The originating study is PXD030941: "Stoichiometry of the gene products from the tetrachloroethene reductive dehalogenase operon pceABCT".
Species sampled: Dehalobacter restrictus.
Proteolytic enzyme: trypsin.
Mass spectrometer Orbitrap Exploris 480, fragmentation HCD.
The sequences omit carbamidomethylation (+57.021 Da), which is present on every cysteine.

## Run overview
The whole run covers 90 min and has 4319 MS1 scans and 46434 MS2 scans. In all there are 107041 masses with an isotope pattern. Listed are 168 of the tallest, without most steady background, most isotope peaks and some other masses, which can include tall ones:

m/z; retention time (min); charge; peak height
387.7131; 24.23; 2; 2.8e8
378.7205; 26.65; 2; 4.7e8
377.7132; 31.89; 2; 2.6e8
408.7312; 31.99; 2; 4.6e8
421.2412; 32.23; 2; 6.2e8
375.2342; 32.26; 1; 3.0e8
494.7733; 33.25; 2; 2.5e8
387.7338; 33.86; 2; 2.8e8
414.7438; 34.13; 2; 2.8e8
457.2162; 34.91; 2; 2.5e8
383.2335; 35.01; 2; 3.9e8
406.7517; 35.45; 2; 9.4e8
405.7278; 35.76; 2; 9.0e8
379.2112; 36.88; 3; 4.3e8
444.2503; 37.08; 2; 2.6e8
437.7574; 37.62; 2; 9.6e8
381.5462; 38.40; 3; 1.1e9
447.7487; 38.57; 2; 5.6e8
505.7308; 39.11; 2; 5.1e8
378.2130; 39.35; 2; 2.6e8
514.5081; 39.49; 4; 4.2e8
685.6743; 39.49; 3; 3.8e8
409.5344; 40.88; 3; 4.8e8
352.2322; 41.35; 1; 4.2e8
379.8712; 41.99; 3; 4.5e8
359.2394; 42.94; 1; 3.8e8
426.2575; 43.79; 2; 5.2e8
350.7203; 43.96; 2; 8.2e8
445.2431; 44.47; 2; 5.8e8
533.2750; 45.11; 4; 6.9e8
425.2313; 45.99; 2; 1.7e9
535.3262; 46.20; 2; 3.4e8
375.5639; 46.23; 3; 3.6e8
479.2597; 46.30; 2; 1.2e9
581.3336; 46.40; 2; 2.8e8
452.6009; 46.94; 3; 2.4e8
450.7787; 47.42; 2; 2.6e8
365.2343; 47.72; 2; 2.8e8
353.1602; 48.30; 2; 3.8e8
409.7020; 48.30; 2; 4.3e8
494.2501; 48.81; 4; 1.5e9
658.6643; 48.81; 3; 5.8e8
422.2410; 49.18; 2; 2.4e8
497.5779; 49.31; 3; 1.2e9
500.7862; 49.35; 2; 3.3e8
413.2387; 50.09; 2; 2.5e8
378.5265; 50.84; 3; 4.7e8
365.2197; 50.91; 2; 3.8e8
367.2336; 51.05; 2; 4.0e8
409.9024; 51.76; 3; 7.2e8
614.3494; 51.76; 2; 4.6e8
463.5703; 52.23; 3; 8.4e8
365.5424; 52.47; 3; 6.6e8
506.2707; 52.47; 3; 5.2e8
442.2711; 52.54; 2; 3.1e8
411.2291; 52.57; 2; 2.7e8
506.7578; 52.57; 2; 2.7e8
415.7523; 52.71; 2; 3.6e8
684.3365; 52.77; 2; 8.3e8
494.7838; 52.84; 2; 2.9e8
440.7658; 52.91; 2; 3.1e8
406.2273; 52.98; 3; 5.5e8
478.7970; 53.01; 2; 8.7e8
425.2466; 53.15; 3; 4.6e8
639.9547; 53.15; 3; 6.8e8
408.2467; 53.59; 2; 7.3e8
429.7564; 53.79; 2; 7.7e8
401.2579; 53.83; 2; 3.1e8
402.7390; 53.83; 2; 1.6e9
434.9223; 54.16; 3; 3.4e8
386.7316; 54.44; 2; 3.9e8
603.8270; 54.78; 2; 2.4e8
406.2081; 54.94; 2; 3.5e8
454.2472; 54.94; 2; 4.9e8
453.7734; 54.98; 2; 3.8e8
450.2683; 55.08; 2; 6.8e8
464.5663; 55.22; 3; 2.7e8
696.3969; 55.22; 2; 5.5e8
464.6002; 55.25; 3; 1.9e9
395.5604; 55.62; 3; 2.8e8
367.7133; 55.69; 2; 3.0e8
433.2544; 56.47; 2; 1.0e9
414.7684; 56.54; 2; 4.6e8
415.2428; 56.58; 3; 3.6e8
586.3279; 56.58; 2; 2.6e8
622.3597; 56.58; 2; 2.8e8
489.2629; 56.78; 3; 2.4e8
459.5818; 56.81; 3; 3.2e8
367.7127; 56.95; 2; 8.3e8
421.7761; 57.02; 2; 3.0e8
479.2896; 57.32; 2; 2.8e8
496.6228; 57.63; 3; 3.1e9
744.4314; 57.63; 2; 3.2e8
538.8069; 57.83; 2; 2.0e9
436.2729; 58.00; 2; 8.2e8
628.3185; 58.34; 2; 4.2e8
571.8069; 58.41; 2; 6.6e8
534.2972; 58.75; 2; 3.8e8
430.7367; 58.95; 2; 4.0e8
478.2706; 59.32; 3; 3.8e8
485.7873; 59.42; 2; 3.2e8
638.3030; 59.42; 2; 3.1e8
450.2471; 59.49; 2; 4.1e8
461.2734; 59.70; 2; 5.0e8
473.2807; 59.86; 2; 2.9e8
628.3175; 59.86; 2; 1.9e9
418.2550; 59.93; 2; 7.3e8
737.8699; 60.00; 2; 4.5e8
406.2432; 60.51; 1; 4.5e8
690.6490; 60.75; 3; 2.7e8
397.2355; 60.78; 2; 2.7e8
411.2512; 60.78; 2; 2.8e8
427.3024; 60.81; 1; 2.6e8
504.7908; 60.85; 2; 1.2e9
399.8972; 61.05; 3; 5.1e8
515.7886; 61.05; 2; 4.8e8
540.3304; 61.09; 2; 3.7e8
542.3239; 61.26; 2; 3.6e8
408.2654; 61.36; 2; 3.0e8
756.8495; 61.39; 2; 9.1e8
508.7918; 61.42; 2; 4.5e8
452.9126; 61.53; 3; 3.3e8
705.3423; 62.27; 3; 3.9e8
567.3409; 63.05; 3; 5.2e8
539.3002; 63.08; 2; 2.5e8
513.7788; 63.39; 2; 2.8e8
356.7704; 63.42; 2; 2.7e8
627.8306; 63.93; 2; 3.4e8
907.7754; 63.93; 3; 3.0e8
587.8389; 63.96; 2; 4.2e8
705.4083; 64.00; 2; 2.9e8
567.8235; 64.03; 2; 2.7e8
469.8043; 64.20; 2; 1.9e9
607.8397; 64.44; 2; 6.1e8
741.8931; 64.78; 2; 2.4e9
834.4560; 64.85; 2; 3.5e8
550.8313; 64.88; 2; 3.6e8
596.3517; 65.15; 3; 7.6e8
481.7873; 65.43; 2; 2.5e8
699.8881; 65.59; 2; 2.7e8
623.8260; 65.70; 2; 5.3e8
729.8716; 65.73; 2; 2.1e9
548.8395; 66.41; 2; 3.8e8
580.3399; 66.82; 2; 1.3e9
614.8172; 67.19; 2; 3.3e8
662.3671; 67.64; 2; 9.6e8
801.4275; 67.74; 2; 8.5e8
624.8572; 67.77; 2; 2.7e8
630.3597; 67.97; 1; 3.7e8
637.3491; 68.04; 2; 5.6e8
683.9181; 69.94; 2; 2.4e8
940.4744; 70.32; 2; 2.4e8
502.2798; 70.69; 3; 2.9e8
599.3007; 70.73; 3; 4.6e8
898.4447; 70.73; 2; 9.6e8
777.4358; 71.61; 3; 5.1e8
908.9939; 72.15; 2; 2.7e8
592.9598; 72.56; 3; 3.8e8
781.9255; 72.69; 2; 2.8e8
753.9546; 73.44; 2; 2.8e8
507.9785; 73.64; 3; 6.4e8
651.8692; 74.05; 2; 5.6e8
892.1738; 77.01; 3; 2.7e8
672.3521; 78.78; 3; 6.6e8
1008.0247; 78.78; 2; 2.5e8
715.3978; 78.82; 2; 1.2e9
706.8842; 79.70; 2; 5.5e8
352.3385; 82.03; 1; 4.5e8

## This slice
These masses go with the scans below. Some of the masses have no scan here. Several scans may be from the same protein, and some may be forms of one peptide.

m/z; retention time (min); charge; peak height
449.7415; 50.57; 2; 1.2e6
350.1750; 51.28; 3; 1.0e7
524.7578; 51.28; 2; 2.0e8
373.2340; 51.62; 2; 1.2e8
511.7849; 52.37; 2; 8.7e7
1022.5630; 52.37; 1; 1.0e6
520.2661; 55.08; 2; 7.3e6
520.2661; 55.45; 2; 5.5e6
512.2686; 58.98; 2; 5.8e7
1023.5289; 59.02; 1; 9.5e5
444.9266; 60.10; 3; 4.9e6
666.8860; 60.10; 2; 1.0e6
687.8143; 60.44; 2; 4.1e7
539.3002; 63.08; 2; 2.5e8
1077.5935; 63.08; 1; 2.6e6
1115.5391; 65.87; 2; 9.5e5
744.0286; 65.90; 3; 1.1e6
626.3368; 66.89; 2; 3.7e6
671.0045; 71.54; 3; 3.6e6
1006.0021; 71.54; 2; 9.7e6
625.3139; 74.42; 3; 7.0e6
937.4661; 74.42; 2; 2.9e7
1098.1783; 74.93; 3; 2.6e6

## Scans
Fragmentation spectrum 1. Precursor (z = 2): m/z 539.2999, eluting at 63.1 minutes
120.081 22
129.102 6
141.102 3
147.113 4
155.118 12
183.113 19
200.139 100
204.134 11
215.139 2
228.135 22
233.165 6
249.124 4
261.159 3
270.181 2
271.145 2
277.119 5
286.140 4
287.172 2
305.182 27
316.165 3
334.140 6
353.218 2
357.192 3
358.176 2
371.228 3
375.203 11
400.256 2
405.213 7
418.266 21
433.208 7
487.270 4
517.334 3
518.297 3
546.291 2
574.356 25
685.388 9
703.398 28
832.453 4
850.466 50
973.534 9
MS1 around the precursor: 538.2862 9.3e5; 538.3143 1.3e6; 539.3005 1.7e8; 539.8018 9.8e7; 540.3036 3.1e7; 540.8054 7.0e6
Peak assignments: 147.113 (y1), 204.134 (y2), 305.182 (y3), 418.266 (y4), 517.334 (y5), 574.356 (y6), 703.398 (y7), 850.466 (y8), 228.135 (b2), 375.203 (b3), 129.102 (y1-H2O), 287.172 (y3-H2O), 400.256 (y4-H2O), 685.388 (y7-H2O), 832.453 (y8-H2O), 357.192 (b3-H2O), 358.176 (b3-NH3), 200.139 (a2), 215.139 (internal LT), 233.165 (internal LF-CO), 249.124 (internal FE-CO), 261.159 (internal LF), 270.181 (internal GVL), 277.119 (internal FE), 286.140 (internal EGV), 334.140 (internal FEG), 371.228 (internal GVLT), 433.208 (internal FEGV), 120.081 (immonium F)
Candidate: NLFEGVLTGK
P(correct): 99%
Could also be: -

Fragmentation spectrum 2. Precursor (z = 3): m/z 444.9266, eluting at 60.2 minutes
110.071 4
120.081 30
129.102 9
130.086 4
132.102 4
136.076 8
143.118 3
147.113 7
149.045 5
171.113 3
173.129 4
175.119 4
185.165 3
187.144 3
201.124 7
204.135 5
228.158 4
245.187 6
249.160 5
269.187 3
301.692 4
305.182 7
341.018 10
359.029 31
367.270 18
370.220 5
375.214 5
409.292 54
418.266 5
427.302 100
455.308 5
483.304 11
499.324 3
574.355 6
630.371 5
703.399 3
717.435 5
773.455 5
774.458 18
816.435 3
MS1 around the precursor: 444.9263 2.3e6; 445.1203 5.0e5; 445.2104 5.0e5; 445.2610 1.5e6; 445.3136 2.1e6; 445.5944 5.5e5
Against scan 1, the neutral mass is about 255.17 Da heavier. Recurring here: that scan's y1, y2, y3, y4, y6 and y7. Shifted by that mass: that scan's b2 to 483.304 (b4 here), b3 to 630.371 (b5 here).
Peak assignments: 147.113 (y1), 204.135 (y2), 305.182 (y3), 418.266 (y4), 574.355 (y6), 703.399 (y7), 370.220 (b3), 483.304 (b4), 630.371 (b5), 816.435 (b7), 129.102 (y1-H2O), 130.086 (y1-NH3), 201.124 (y4-NH3++), 499.324 (y5-H2O), 120.081 (b2-NH3++), 455.308 (a4)
Candidate: VRNLFEGVLTGK
P(correct): 99%
Could also be: -

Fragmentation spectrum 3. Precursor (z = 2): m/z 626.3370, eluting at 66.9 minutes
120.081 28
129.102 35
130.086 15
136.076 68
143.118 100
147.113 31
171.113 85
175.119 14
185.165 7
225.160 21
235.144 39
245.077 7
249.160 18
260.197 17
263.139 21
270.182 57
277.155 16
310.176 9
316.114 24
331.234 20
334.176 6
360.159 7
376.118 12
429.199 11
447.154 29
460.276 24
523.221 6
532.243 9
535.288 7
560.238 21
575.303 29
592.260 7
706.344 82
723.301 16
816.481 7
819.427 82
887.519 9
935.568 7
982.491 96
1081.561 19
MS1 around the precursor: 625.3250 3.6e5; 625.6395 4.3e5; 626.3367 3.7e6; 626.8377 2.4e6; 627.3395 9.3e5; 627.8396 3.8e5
Peak assignments: 147.113 (y1), 260.197 (y2), 331.234 (y3), 460.276 (y4), 575.303 (y5), 706.344 (y6), 819.427 (y7), 982.491 (y8), 1081.561 (y9), 171.113 (b2), 270.182 (b3), 129.102 (y1-H2O), 130.086 (y1-NH3), 143.118 (a2), 235.144 (internal VY-CO), 245.077 (internal DE), 249.160 (internal YL-CO), 263.139 (internal VY), 277.155 (internal YL), 316.114 (internal DEA), 360.159 (internal LMD), 376.118 (internal MDE), 429.199 (internal DEAI), 447.154 (internal MDEA), 523.221 (internal YLMD), 136.076 (immonium Y)
Candidate: GLVYLMDEAIK
P(correct): 99%
Could also be: -

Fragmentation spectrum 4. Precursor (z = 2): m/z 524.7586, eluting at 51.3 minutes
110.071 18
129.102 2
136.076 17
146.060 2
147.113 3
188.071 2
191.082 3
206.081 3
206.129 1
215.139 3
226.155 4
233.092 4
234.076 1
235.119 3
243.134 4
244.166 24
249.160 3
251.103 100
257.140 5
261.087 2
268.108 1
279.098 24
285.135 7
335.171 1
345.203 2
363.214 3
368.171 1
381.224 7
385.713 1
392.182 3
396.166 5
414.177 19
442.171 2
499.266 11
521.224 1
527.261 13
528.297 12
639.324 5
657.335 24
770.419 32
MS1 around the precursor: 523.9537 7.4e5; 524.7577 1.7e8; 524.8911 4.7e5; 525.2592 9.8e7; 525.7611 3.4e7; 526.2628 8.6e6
Peak assignments: 147.113 (y1), 244.166 (y2), 381.224 (y3), 528.297 (y4), 657.335 (y5), 770.419 (y6), 385.713 (y6++), 279.098 (b2), 392.182 (b3), 521.224 (b4), 129.102 (y1-H2O), 226.155 (y2-H2O), 363.214 (y3-H2O), 639.324 (y5-H2O), 261.087 (b2-H2O), 251.103 (a2), 215.139 (internal LE-CO), 235.119 (internal HP), 243.134 (internal LE), 257.140 (internal FH-CO), 285.135 (internal FH), 396.166 (internal EFH-H2O), 414.177 (internal EFH), 527.261 (internal LEFH), 110.071 (immonium H), 136.076 (immonium Y)
Candidate: DYLEFHPK
P(correct): 99%
Could also be: -

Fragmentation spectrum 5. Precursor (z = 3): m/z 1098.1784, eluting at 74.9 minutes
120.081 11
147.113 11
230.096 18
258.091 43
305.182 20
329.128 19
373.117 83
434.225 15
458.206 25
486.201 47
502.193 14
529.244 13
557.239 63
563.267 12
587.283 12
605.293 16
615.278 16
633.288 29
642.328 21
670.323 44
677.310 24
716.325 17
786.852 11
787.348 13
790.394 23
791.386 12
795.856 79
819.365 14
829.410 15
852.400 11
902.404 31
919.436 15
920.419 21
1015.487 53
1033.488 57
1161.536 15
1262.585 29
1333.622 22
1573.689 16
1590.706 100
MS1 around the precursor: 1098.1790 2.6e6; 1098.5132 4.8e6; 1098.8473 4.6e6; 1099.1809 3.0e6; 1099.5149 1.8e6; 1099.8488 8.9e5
Peak assignments: 147.113 (y1), 305.182 (y3), 434.225 (y4), 563.267 (y5), 677.310 (y6), 790.394 (y7), 919.436 (y8), 1161.536 (y10), 1262.585 (y11), 1333.622 (y12), 1590.706 (y14), 795.856 (y14++), 852.400 (y15++), 633.288 (b6), 819.365 (b7), 920.419 (b8), 1573.689 (y14-NH3), 786.852 (y14-H2O++), 787.348 (y14-NH3++), 502.193 (b5-H2O), 615.278 (b6-H2O), 902.404 (b8-H2O), 1015.487 (b9-H2O), 605.293 (a6), 230.096 (internal PC-CO), 258.091 (internal PC), 329.128 (internal PCA), 373.117 (internal PCD), 486.201 (internal IPCD), 557.239 (internal PCDIA), 670.323 (internal PCDIAL), 120.081 (immonium F)
Candidate: EGFEGIWTIPCDIALPCATQNELNEESAK
P(correct): 99%
Could also be: -

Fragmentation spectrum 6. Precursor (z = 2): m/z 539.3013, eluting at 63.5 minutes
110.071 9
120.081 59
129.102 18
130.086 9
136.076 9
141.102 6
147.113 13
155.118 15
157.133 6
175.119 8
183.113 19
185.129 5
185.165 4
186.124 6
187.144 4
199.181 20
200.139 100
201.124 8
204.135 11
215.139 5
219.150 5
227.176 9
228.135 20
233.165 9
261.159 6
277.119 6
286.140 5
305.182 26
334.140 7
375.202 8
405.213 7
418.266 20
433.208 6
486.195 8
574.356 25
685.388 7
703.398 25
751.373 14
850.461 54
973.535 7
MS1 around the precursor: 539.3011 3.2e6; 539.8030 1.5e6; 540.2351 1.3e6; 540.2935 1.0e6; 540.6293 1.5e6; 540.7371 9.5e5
The same precursor as scan 1 and at about the same time. Shared peaks include scan 1's b3, y1, y2, y3, y4, y6, y7 and y8.
Peak assignments: 147.113 (y1), 204.135 (y2), 305.182 (y3), 418.266 (y4), 574.356 (y6), 703.398 (y7), 850.461 (y8), 228.135 (b2), 375.202 (b3), 129.102 (y1-H2O), 130.086 (y1-NH3), 186.124 (y2-H2O), 685.388 (y7-H2O), 200.139 (a2), 187.144 (internal LT-CO), 215.139 (internal LT), 233.165 (internal LF-CO), 261.159 (internal LF), 277.119 (internal FE), 286.140 (internal EGV), 334.140 (internal FEG), 433.208 (internal FEGV), 120.081 (immonium F)
Candidate: NLFEGVLTGK
P(correct): 99%
Could also be: -

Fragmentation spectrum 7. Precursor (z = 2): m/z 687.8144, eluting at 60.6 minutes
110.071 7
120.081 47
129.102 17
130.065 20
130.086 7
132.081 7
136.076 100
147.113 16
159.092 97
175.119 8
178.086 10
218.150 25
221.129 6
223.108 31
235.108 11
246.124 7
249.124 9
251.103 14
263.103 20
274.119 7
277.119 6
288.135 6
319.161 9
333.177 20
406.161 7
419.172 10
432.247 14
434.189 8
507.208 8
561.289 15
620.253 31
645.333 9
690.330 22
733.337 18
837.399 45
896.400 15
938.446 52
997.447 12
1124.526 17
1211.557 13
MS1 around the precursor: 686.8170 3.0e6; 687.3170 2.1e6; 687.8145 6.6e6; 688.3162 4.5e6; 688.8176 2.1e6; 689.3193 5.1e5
Peak assignments: 147.113 (y1), 218.150 (y2), 333.177 (y3), 432.247 (y4), 561.289 (y5), 690.330 (y6), 837.399 (y7), 938.446 (y8), 1124.526 (y9), 1211.557 (y10), 251.103 (b2), 129.102 (y1-H2O), 130.086 (y1-NH3), 419.172 (b3-H2O), 223.108 (a2), 221.129 (internal TF-CO), 246.124 (internal SW-CO), 249.124 (internal TF), 274.119 (internal SW), 277.119 (internal FE), 288.135 (internal WT), 406.161 (internal FEE), 507.208 (internal TFEE), 120.081 (immonium F), 136.076 (immonium Y), 159.092 (immonium W)
Candidate: YSWTFEEVDAK
P(correct): 99%
Could also be: -
Likely interfering peptide: FDLTYIGEDGDK (2+), giving 263.103 (b2), 319.161 (y3), 434.189 (y4), 620.253 (y6), 733.337 (y7), 896.400 (y8), 997.447 (y9)

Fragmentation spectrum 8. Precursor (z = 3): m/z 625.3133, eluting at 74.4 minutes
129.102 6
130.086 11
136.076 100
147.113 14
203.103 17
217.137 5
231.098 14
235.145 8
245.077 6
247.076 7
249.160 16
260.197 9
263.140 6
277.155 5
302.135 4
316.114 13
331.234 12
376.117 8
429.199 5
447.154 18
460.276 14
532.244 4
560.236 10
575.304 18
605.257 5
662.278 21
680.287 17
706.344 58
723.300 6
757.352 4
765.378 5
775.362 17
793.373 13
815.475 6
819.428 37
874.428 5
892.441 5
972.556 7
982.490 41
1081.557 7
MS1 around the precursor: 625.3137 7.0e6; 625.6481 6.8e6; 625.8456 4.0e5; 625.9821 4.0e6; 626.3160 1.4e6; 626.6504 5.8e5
Relative to scan 3, this peptide measures about 622.26 Da heavier. Recurring here: scan 3's y2, y3, y4, y5, y6, y7, y8 and y9. Moved by the same mass: scan 3's b2 to 793.373 (b8 here), b3 to 892.441 (b9 here).
Peak assignments: 147.113 (y1), 260.197 (y2), 331.234 (y3), 460.276 (y4), 575.304 (y5), 706.344 (y6), 819.428 (y7), 982.490 (y8), 1081.557 (y9), 231.098 (b2), 302.135 (b3), 680.287 (b7), 793.373 (b8), 892.441 (b9), 129.102 (y1-H2O), 130.086 (y1-NH3), 605.257 (b6-H2O), 662.278 (b7-H2O), 775.362 (b8-H2O), 874.428 (b9-H2O), 203.103 (a2), 765.378 (a8), 235.145 (internal VY-CO), 245.077 (internal DE), 247.076 (internal MD), 249.160 (internal YL-CO), 263.140 (internal VY), 277.155 (internal YL), 316.114 (internal DEA), 376.117 (internal MDE), 429.199 (internal DEAI), 447.154 (internal MDEA), 136.076 (immonium Y)
Candidate: TEATGYGLVYLMDEAIK
P(correct): 99%
Could also be: -

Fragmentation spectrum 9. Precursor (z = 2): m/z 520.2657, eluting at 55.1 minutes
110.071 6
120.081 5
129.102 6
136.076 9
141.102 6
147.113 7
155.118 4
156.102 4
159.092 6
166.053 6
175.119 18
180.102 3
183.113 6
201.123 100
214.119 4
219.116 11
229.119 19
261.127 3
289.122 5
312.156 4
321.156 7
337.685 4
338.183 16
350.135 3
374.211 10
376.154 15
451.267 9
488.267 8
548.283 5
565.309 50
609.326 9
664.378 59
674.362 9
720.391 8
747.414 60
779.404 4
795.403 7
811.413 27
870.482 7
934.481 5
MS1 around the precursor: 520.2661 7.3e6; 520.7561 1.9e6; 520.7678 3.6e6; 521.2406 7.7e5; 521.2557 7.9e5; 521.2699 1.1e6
Peak assignments: 175.119 (y1), 338.183 (y2), 451.267 (y3), 565.309 (y4), 664.378 (y5), 811.413 (y6), 229.119 (b2), 376.154 (b3), 321.156 (y2-NH3), 548.283 (y4-NH3), 747.414 (y6-CH4SO), 312.156 (b3-CH4SO), 201.123 (a2), 488.267 (precursor-CH4SO++), 214.119 (internal VN), 261.127 (internal IM[Oxidation]), 136.076 (immonium Y)
Candidate: DIM[Oxidation]VNIYR
P(correct): 99%
Could also be: -

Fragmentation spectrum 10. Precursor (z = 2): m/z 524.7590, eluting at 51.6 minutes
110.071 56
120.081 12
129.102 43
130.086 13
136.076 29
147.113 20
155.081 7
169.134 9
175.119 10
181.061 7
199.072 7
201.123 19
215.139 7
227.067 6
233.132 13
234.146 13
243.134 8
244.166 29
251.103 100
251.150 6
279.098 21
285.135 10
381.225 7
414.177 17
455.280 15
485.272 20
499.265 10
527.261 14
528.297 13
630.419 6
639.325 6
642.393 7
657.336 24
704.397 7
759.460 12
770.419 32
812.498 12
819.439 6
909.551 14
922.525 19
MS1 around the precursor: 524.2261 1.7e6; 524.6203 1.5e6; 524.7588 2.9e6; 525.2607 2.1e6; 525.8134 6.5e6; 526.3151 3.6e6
Same precursor as scan 4 and at about the same time. The peaks in common include that scan's b2, y1, y2, y3, y4, y5 and y6.
Peak assignments: 147.113 (y1), 244.166 (y2), 381.225 (y3), 528.297 (y4), 657.336 (y5), 770.419 (y6), 279.098 (b2), 129.102 (y1-H2O), 130.086 (y1-NH3), 639.325 (y5-H2O), 251.103 (a2), 215.139 (internal LE-CO), 243.134 (internal LE), 285.135 (internal FH), 414.177 (internal EFH), 527.261 (internal LEFH), 110.071 (immonium H), 120.081 (immonium F), 136.076 (immonium Y)
Candidate: DYLEFHPK
P(correct): 99%
Could also be: -

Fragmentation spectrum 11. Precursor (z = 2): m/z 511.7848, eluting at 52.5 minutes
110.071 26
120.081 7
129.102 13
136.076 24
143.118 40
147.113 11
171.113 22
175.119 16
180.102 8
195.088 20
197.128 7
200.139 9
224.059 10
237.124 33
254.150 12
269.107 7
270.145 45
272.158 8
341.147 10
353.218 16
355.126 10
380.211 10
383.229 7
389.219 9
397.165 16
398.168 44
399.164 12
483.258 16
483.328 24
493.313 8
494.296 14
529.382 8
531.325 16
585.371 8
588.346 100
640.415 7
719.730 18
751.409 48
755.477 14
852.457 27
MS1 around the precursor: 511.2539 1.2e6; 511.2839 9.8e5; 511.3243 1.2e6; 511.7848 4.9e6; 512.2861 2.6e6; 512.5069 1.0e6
Peak assignments: 175.119 (y1), 531.325 (y5), 588.346 (y6), 751.409 (y7), 852.457 (y8), 171.113 (b2), 272.158 (b3), 254.150 (b3-H2O), 143.118 (a2), 136.076 (immonium Y)
Candidate: GLTYGGSLVR
P(correct): 99%
Could also be: -

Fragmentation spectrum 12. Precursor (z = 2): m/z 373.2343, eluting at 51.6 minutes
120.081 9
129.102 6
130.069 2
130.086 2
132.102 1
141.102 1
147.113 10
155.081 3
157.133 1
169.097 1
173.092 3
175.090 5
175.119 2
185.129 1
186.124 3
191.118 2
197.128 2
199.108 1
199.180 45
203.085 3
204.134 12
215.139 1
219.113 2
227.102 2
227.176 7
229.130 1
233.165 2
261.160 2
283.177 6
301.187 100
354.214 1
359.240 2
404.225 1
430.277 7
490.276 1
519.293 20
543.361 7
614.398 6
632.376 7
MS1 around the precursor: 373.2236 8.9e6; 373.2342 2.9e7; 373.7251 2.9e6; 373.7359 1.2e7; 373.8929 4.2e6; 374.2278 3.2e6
Peak assignments: 147.113 (y1), 204.134 (y2), 301.187 (y3), 519.293 (y5), 632.376 (y6), 227.176 (b2), 129.102 (y1-H2O), 130.086 (y1-NH3), 186.124 (y2-H2O), 283.177 (y3-H2O), 354.214 (y4-H2O), 199.180 (a2), 141.102 (internal AP-CO), 155.081 (internal PG), 169.097 (internal AP), 191.118 (internal FA-CO), 219.113 (internal FA), 233.165 (internal IF-CO), 261.160 (internal IF), 120.081 (immonium F)
Candidate: IIFAPGK
P(correct): 75%
Could also be: -

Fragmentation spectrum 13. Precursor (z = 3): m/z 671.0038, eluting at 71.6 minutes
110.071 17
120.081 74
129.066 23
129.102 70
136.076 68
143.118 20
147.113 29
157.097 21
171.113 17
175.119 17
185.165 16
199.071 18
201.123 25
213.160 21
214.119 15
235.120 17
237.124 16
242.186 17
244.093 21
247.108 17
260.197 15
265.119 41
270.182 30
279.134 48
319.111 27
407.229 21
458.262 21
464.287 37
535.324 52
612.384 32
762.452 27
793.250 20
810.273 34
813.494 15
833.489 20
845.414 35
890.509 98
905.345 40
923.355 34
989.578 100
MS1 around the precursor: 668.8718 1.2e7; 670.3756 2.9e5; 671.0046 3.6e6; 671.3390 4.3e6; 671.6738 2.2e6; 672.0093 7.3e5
Peak assignments: 147.113 (y1), 260.197 (y2), 464.287 (y4), 535.324 (y5), 762.452 (y7), 833.489 (y8), 890.509 (y9), 989.578 (y10), 810.273 (b7), 923.355 (b8), 129.102 (y1-H2O), 242.186 (y2-H2O), 793.250 (b7-NH3), 905.345 (b8-H2O), 265.119 (a2), 129.066 (internal GA), 157.097 (internal VG), 185.165 (internal LV-CO), 213.160 (internal LV), 120.081 (immonium F), 136.076 (immonium Y)
Candidate: EYGCEGNLVVGANIAGFLK
P(correct): 99%
Could also be: -

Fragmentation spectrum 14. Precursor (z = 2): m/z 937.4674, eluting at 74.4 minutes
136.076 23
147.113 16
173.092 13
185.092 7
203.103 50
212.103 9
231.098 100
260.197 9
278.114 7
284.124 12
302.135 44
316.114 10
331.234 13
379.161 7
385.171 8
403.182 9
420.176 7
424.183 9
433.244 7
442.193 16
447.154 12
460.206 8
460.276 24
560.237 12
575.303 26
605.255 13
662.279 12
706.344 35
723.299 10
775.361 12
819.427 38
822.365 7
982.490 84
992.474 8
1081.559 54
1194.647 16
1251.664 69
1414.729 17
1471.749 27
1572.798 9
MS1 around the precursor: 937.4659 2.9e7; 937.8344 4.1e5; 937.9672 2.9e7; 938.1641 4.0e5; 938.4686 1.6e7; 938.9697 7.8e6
The same neutral mass as scan 8, in a different charge state and at about the same time. The peaks in common include scan 8's y2, y3, y4, y5, y6, y7, y8 and y9.
Peak assignments: 147.113 (y1), 260.197 (y2), 331.234 (y3), 460.276 (y4), 575.303 (y5), 706.344 (y6), 819.427 (y7), 982.490 (y8), 1081.559 (y9), 1194.647 (y10), 1251.664 (y11), 1414.729 (y12), 1471.749 (y13), 1572.798 (y14), 231.098 (b2), 302.135 (b3), 403.182 (b4), 460.206 (b5), 284.124 (b3-H2O), 385.171 (b4-H2O), 442.193 (b5-H2O), 605.255 (b6-H2O), 662.279 (b7-H2O), 775.361 (b8-H2O), 203.103 (a2), 173.092 (internal AT), 278.114 (internal GYG), 316.114 (internal DEA), 379.161 (internal TGYG), 433.244 (internal YGLV), 447.154 (internal MDEA), 136.076 (immonium Y)
Candidate: TEATGYGLVYLMDEAIK
P(correct): 99%
Could also be: -

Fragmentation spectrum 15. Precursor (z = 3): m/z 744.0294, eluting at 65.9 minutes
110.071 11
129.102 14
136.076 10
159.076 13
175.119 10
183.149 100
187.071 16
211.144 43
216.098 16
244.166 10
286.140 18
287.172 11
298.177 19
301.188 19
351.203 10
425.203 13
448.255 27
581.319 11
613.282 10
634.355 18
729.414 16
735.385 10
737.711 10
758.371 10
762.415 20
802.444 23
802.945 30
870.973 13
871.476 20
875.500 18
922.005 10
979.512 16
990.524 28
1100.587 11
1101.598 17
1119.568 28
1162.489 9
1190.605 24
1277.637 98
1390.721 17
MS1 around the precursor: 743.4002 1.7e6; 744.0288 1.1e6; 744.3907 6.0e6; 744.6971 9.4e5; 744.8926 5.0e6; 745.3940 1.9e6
Peak assignments: 425.203 (y3), 758.371 (y6), 1162.489 (y10), 129.102 (y1-H2O), 136.076 (immonium Y)
Candidate: AMQLGANVVALSDSN[Deamidated]GYIYDK
P(correct): 55%
Could also be: -

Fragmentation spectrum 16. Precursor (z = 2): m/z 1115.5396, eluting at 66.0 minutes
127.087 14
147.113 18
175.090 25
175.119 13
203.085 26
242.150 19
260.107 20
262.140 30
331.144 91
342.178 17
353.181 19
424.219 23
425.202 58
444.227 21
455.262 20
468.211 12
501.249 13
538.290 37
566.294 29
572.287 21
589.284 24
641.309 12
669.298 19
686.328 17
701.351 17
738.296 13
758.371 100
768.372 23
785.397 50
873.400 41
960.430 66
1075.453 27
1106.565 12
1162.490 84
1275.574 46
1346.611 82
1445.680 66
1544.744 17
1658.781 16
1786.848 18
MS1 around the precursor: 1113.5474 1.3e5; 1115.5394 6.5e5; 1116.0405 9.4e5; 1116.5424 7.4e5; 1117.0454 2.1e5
Peak assignments: 147.113 (y1), 262.140 (y2), 425.202 (y3), 538.290 (y4), 701.351 (y5), 758.371 (y6), 873.400 (y7), 960.430 (y8), 1075.453 (y9), 1162.490 (y10), 1275.574 (y11), 1346.611 (y12), 1445.680 (y13), 1544.744 (y14), 1658.781 (y15), 1786.848 (y17), 203.085 (b2), 331.144 (b3), 444.227 (b4), 501.249 (b5), 572.287 (b6), 686.328 (b7), 785.397 (b8), 669.298 (b7-NH3), 768.372 (b8-NH3), 175.090 (a2), 242.150 (internal QL), 260.107 (internal MQ), 342.178 (internal GANV)
Candidate: AMQLGANVVALSDSN[Deamidated]GYIYDK
P(correct): 99%
Could also be: -

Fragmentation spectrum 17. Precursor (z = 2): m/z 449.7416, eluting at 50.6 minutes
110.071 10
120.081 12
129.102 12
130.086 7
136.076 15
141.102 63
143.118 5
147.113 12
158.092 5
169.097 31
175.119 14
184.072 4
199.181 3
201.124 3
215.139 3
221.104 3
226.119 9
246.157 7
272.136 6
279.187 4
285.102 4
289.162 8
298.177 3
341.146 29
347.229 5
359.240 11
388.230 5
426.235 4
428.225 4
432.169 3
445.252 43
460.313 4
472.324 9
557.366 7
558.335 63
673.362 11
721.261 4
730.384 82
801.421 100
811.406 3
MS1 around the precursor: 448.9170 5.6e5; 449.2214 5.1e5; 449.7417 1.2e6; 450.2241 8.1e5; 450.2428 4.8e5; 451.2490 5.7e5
Peak assignments: 175.119 (y1), 289.162 (y3), 388.230 (y4), 445.252 (y5), 558.335 (y6), 673.362 (y7), 730.384 (y8), 801.421 (y9), 169.097 (b2), 226.119 (b3), 341.146 (b4), 158.092 (y1-NH3), 272.136 (y3-NH3), 428.225 (y5-NH3), 141.102 (a2)
Candidate: PAGDIGVGGR
P(correct): 99%
Could also be: -

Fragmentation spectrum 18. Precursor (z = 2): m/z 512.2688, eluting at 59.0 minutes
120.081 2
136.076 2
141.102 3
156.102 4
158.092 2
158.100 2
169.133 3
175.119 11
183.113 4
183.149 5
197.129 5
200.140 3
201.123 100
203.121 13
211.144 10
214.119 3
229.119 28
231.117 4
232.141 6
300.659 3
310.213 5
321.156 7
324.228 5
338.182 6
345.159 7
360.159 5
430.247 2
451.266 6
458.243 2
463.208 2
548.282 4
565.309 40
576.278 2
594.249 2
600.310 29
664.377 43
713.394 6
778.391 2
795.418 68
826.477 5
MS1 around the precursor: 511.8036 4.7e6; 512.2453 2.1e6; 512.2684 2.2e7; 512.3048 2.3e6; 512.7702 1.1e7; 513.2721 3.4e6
Relative to scan 9, the neutral mass is about 15.99 Da lighter. Recurring here: scan 9's b2, y1, y2, y3, y4 and y5. Shifted by that mass: scan 9's b3 to 360.159, y6 to 795.418.
Peak assignments: 175.119 (y1), 338.182 (y2), 451.266 (y3), 565.309 (y4), 664.377 (y5), 795.418 (y6), 229.119 (b2), 360.159 (b3), 158.092 (y1-NH3), 321.156 (y2-NH3), 548.282 (y4-NH3), 778.391 (y6-NH3), 201.123 (a2), 203.121 (internal MV-CO), 214.119 (internal VN), 231.117 (internal MV), 345.159 (internal MVN), 458.243 (internal IMVN), 136.076 (immonium Y)
Candidate: DIMVNIYR
P(correct): 99%
Could also be: -
Likely interfering peptide: VPLLPGVDGR (2+), giving 197.129 (b2), 232.141 (y2), 310.213 (b3), 600.310 (y6), 713.394 (y7), 826.477 (y8)

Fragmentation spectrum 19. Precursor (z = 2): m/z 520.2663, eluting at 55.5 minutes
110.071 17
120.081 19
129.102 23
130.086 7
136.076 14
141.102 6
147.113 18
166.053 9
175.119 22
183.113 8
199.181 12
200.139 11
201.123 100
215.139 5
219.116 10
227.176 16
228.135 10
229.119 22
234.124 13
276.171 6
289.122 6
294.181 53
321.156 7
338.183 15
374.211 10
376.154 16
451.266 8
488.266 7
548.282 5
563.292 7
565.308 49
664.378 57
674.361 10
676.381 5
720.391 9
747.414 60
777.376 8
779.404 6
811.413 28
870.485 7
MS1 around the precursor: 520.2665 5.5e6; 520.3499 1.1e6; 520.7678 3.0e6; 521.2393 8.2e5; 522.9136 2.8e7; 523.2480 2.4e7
The same precursor as scan 9 and at about the same time. The peaks in common include scan 9's b2, b3, y1, y2, y3, y4, y5 and y6.
Peak assignments: 175.119 (y1), 338.183 (y2), 451.266 (y3), 565.308 (y4), 664.378 (y5), 811.413 (y6), 229.119 (b2), 376.154 (b3), 321.156 (y2-NH3), 548.282 (y4-NH3), 747.414 (y6-CH4SO), 201.123 (a2), 488.266 (precursor-CH4SO++), 200.139 (internal NI-CO), 228.135 (internal NI), 136.076 (immonium Y)
Candidate: DIM[Oxidation]VNIYR
P(correct): 99%
Could also be: -

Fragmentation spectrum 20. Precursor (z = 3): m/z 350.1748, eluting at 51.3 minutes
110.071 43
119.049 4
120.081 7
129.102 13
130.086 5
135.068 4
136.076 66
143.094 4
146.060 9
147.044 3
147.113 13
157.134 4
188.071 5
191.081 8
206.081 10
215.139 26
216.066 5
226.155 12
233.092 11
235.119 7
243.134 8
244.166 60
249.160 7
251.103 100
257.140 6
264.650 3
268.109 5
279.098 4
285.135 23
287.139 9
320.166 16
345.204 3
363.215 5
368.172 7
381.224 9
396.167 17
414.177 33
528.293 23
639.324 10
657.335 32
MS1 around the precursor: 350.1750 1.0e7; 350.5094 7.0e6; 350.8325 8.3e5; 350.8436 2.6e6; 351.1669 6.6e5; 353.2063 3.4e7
The same neutral mass as scan 4, at another charge and at about the same time. Shared peaks include that scan's b2, y1, y2, y3, y4 and y5.
Peak assignments: 147.113 (y1), 244.166 (y2), 381.224 (y3), 528.293 (y4), 264.650 (y4++), 657.335 (y5), 279.098 (b2), 129.102 (y1-H2O), 130.086 (y1-NH3), 226.155 (y2-H2O), 363.215 (y3-H2O), 639.324 (y5-H2O), 320.166 (y5-H2O++), 251.103 (a2), 215.139 (internal LE-CO), 235.119 (internal HP), 243.134 (internal LE), 257.140 (internal FH-CO), 285.135 (internal FH), 396.167 (internal EFH-H2O), 414.177 (internal EFH), 110.071 (immonium H), 120.081 (immonium F), 136.076 (immonium Y)
Candidate: DYLEFHPK
P(correct): 99%
Could also be: -

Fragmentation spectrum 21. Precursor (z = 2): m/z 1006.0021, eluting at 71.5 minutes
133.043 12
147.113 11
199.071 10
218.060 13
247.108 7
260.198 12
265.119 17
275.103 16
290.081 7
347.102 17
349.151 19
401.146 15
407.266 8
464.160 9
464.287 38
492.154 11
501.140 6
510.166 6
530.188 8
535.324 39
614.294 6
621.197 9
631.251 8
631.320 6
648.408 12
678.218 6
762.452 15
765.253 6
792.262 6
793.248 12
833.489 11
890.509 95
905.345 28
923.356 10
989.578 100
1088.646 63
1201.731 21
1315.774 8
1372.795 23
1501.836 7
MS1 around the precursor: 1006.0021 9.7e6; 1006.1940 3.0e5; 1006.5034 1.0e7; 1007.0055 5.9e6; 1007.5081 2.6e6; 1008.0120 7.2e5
Same neutral mass as scan 13, in a different charge state and at about the same time. The peaks in common include that scan's y1, y2, y4, y5, y7, y8, y9 and y10.
Peak assignments: 147.113 (y1), 260.198 (y2), 407.266 (y3), 464.287 (y4), 535.324 (y5), 648.408 (y6), 762.452 (y7), 833.489 (y8), 890.509 (y9), 989.578 (y10), 1088.646 (y11), 1201.731 (y12), 1315.774 (y13), 1372.795 (y14), 1501.836 (y15), 510.166 (b4), 923.356 (b8), 275.103 (b2-H2O), 492.154 (b4-H2O), 621.197 (b5-H2O), 678.218 (b6-H2O), 792.262 (b7-H2O), 793.248 (b7-NH3), 905.345 (b8-H2O), 265.119 (a2), 218.060 (internal GC), 290.081 (internal CE), 347.102 (internal GCE), 133.043 (immonium C(cam))
Candidate: EYGCEGNLVVGANIAGFLK
P(correct): 99%
Could also be: -

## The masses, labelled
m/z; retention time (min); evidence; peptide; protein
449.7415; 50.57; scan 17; PAGDIGVGGR; Glutamate dehydrogenase (A0A857DL77)
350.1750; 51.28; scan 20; DYLEFHPK; Glutamate dehydrogenase (A0A857DL77)
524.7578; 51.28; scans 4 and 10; DYLEFHPK; Glutamate dehydrogenase (A0A857DL77)
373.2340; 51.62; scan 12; IIFAPGK (uncertain); Glutamate dehydrogenase (A0A857DL77), if the peptide is right
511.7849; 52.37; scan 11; GLTYGGSLVR; Glutamate dehydrogenase (A0A857DL77)
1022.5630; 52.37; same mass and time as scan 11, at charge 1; GLTYGGSLVR; Glutamate dehydrogenase (A0A857DL77)
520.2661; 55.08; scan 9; DIM[Oxidation]VNIYR; Glutamate dehydrogenase (A0A857DL77)
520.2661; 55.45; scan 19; DIM[Oxidation]VNIYR; Glutamate dehydrogenase (A0A857DL77)
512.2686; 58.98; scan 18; DIMVNIYR; Glutamate dehydrogenase (A0A857DL77)
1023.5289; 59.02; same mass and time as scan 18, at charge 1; DIMVNIYR; Glutamate dehydrogenase (A0A857DL77)
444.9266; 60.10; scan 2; VRNLFEGVLTGK; Glutamate dehydrogenase (A0A857DL77)
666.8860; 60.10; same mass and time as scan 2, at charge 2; VRNLFEGVLTGK; Glutamate dehydrogenase (A0A857DL77)
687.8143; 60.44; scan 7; YSWTFEEVDAK; Glutamate dehydrogenase (A0A857DL77)
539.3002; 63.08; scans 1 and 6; NLFEGVLTGK; Glutamate dehydrogenase (A0A857DL77)
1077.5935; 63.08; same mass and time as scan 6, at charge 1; NLFEGVLTGK; Glutamate dehydrogenase (A0A857DL77)
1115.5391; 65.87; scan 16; AMQLGANVVALSDSN[Deamidated]GYIYDK; Glutamate dehydrogenase (A0A857DL77)
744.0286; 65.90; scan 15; AMQLGANVVALSDSN[Deamidated]GYIYDK (uncertain); Glutamate dehydrogenase (A0A857DL77), if the peptide is right
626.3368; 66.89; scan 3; GLVYLMDEAIK; Glutamate dehydrogenase (A0A857DL77)
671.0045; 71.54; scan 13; EYGCEGNLVVGANIAGFLK; Glutamate dehydrogenase (A0A857DL77)
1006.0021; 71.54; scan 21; EYGCEGNLVVGANIAGFLK; Glutamate dehydrogenase (A0A857DL77)
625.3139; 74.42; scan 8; TEATGYGLVYLMDEAIK; Glutamate dehydrogenase (A0A857DL77)
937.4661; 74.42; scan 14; TEATGYGLVYLMDEAIK; Glutamate dehydrogenase (A0A857DL77)
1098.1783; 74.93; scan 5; EGFEGIWTIPCDIALPCATQNELNEESAK; Glutamate dehydrogenase (A0A857DL77)

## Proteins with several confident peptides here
- Scans 1, 2, 3, 4, 5, 6, 7, 8, 9, 10, 11, 13, 14, 16, 17, 18, 19, 20 and 21: 12 peptides of Glutamate dehydrogenase (GQ588_12140, A0A857DL77). These scans cover residues 162-171, 183-221, 248-268, 289-296, 301-329, 387-397, 400-407 and 415-433 of its 444 residues. Scans 12 and 15 may belong here too.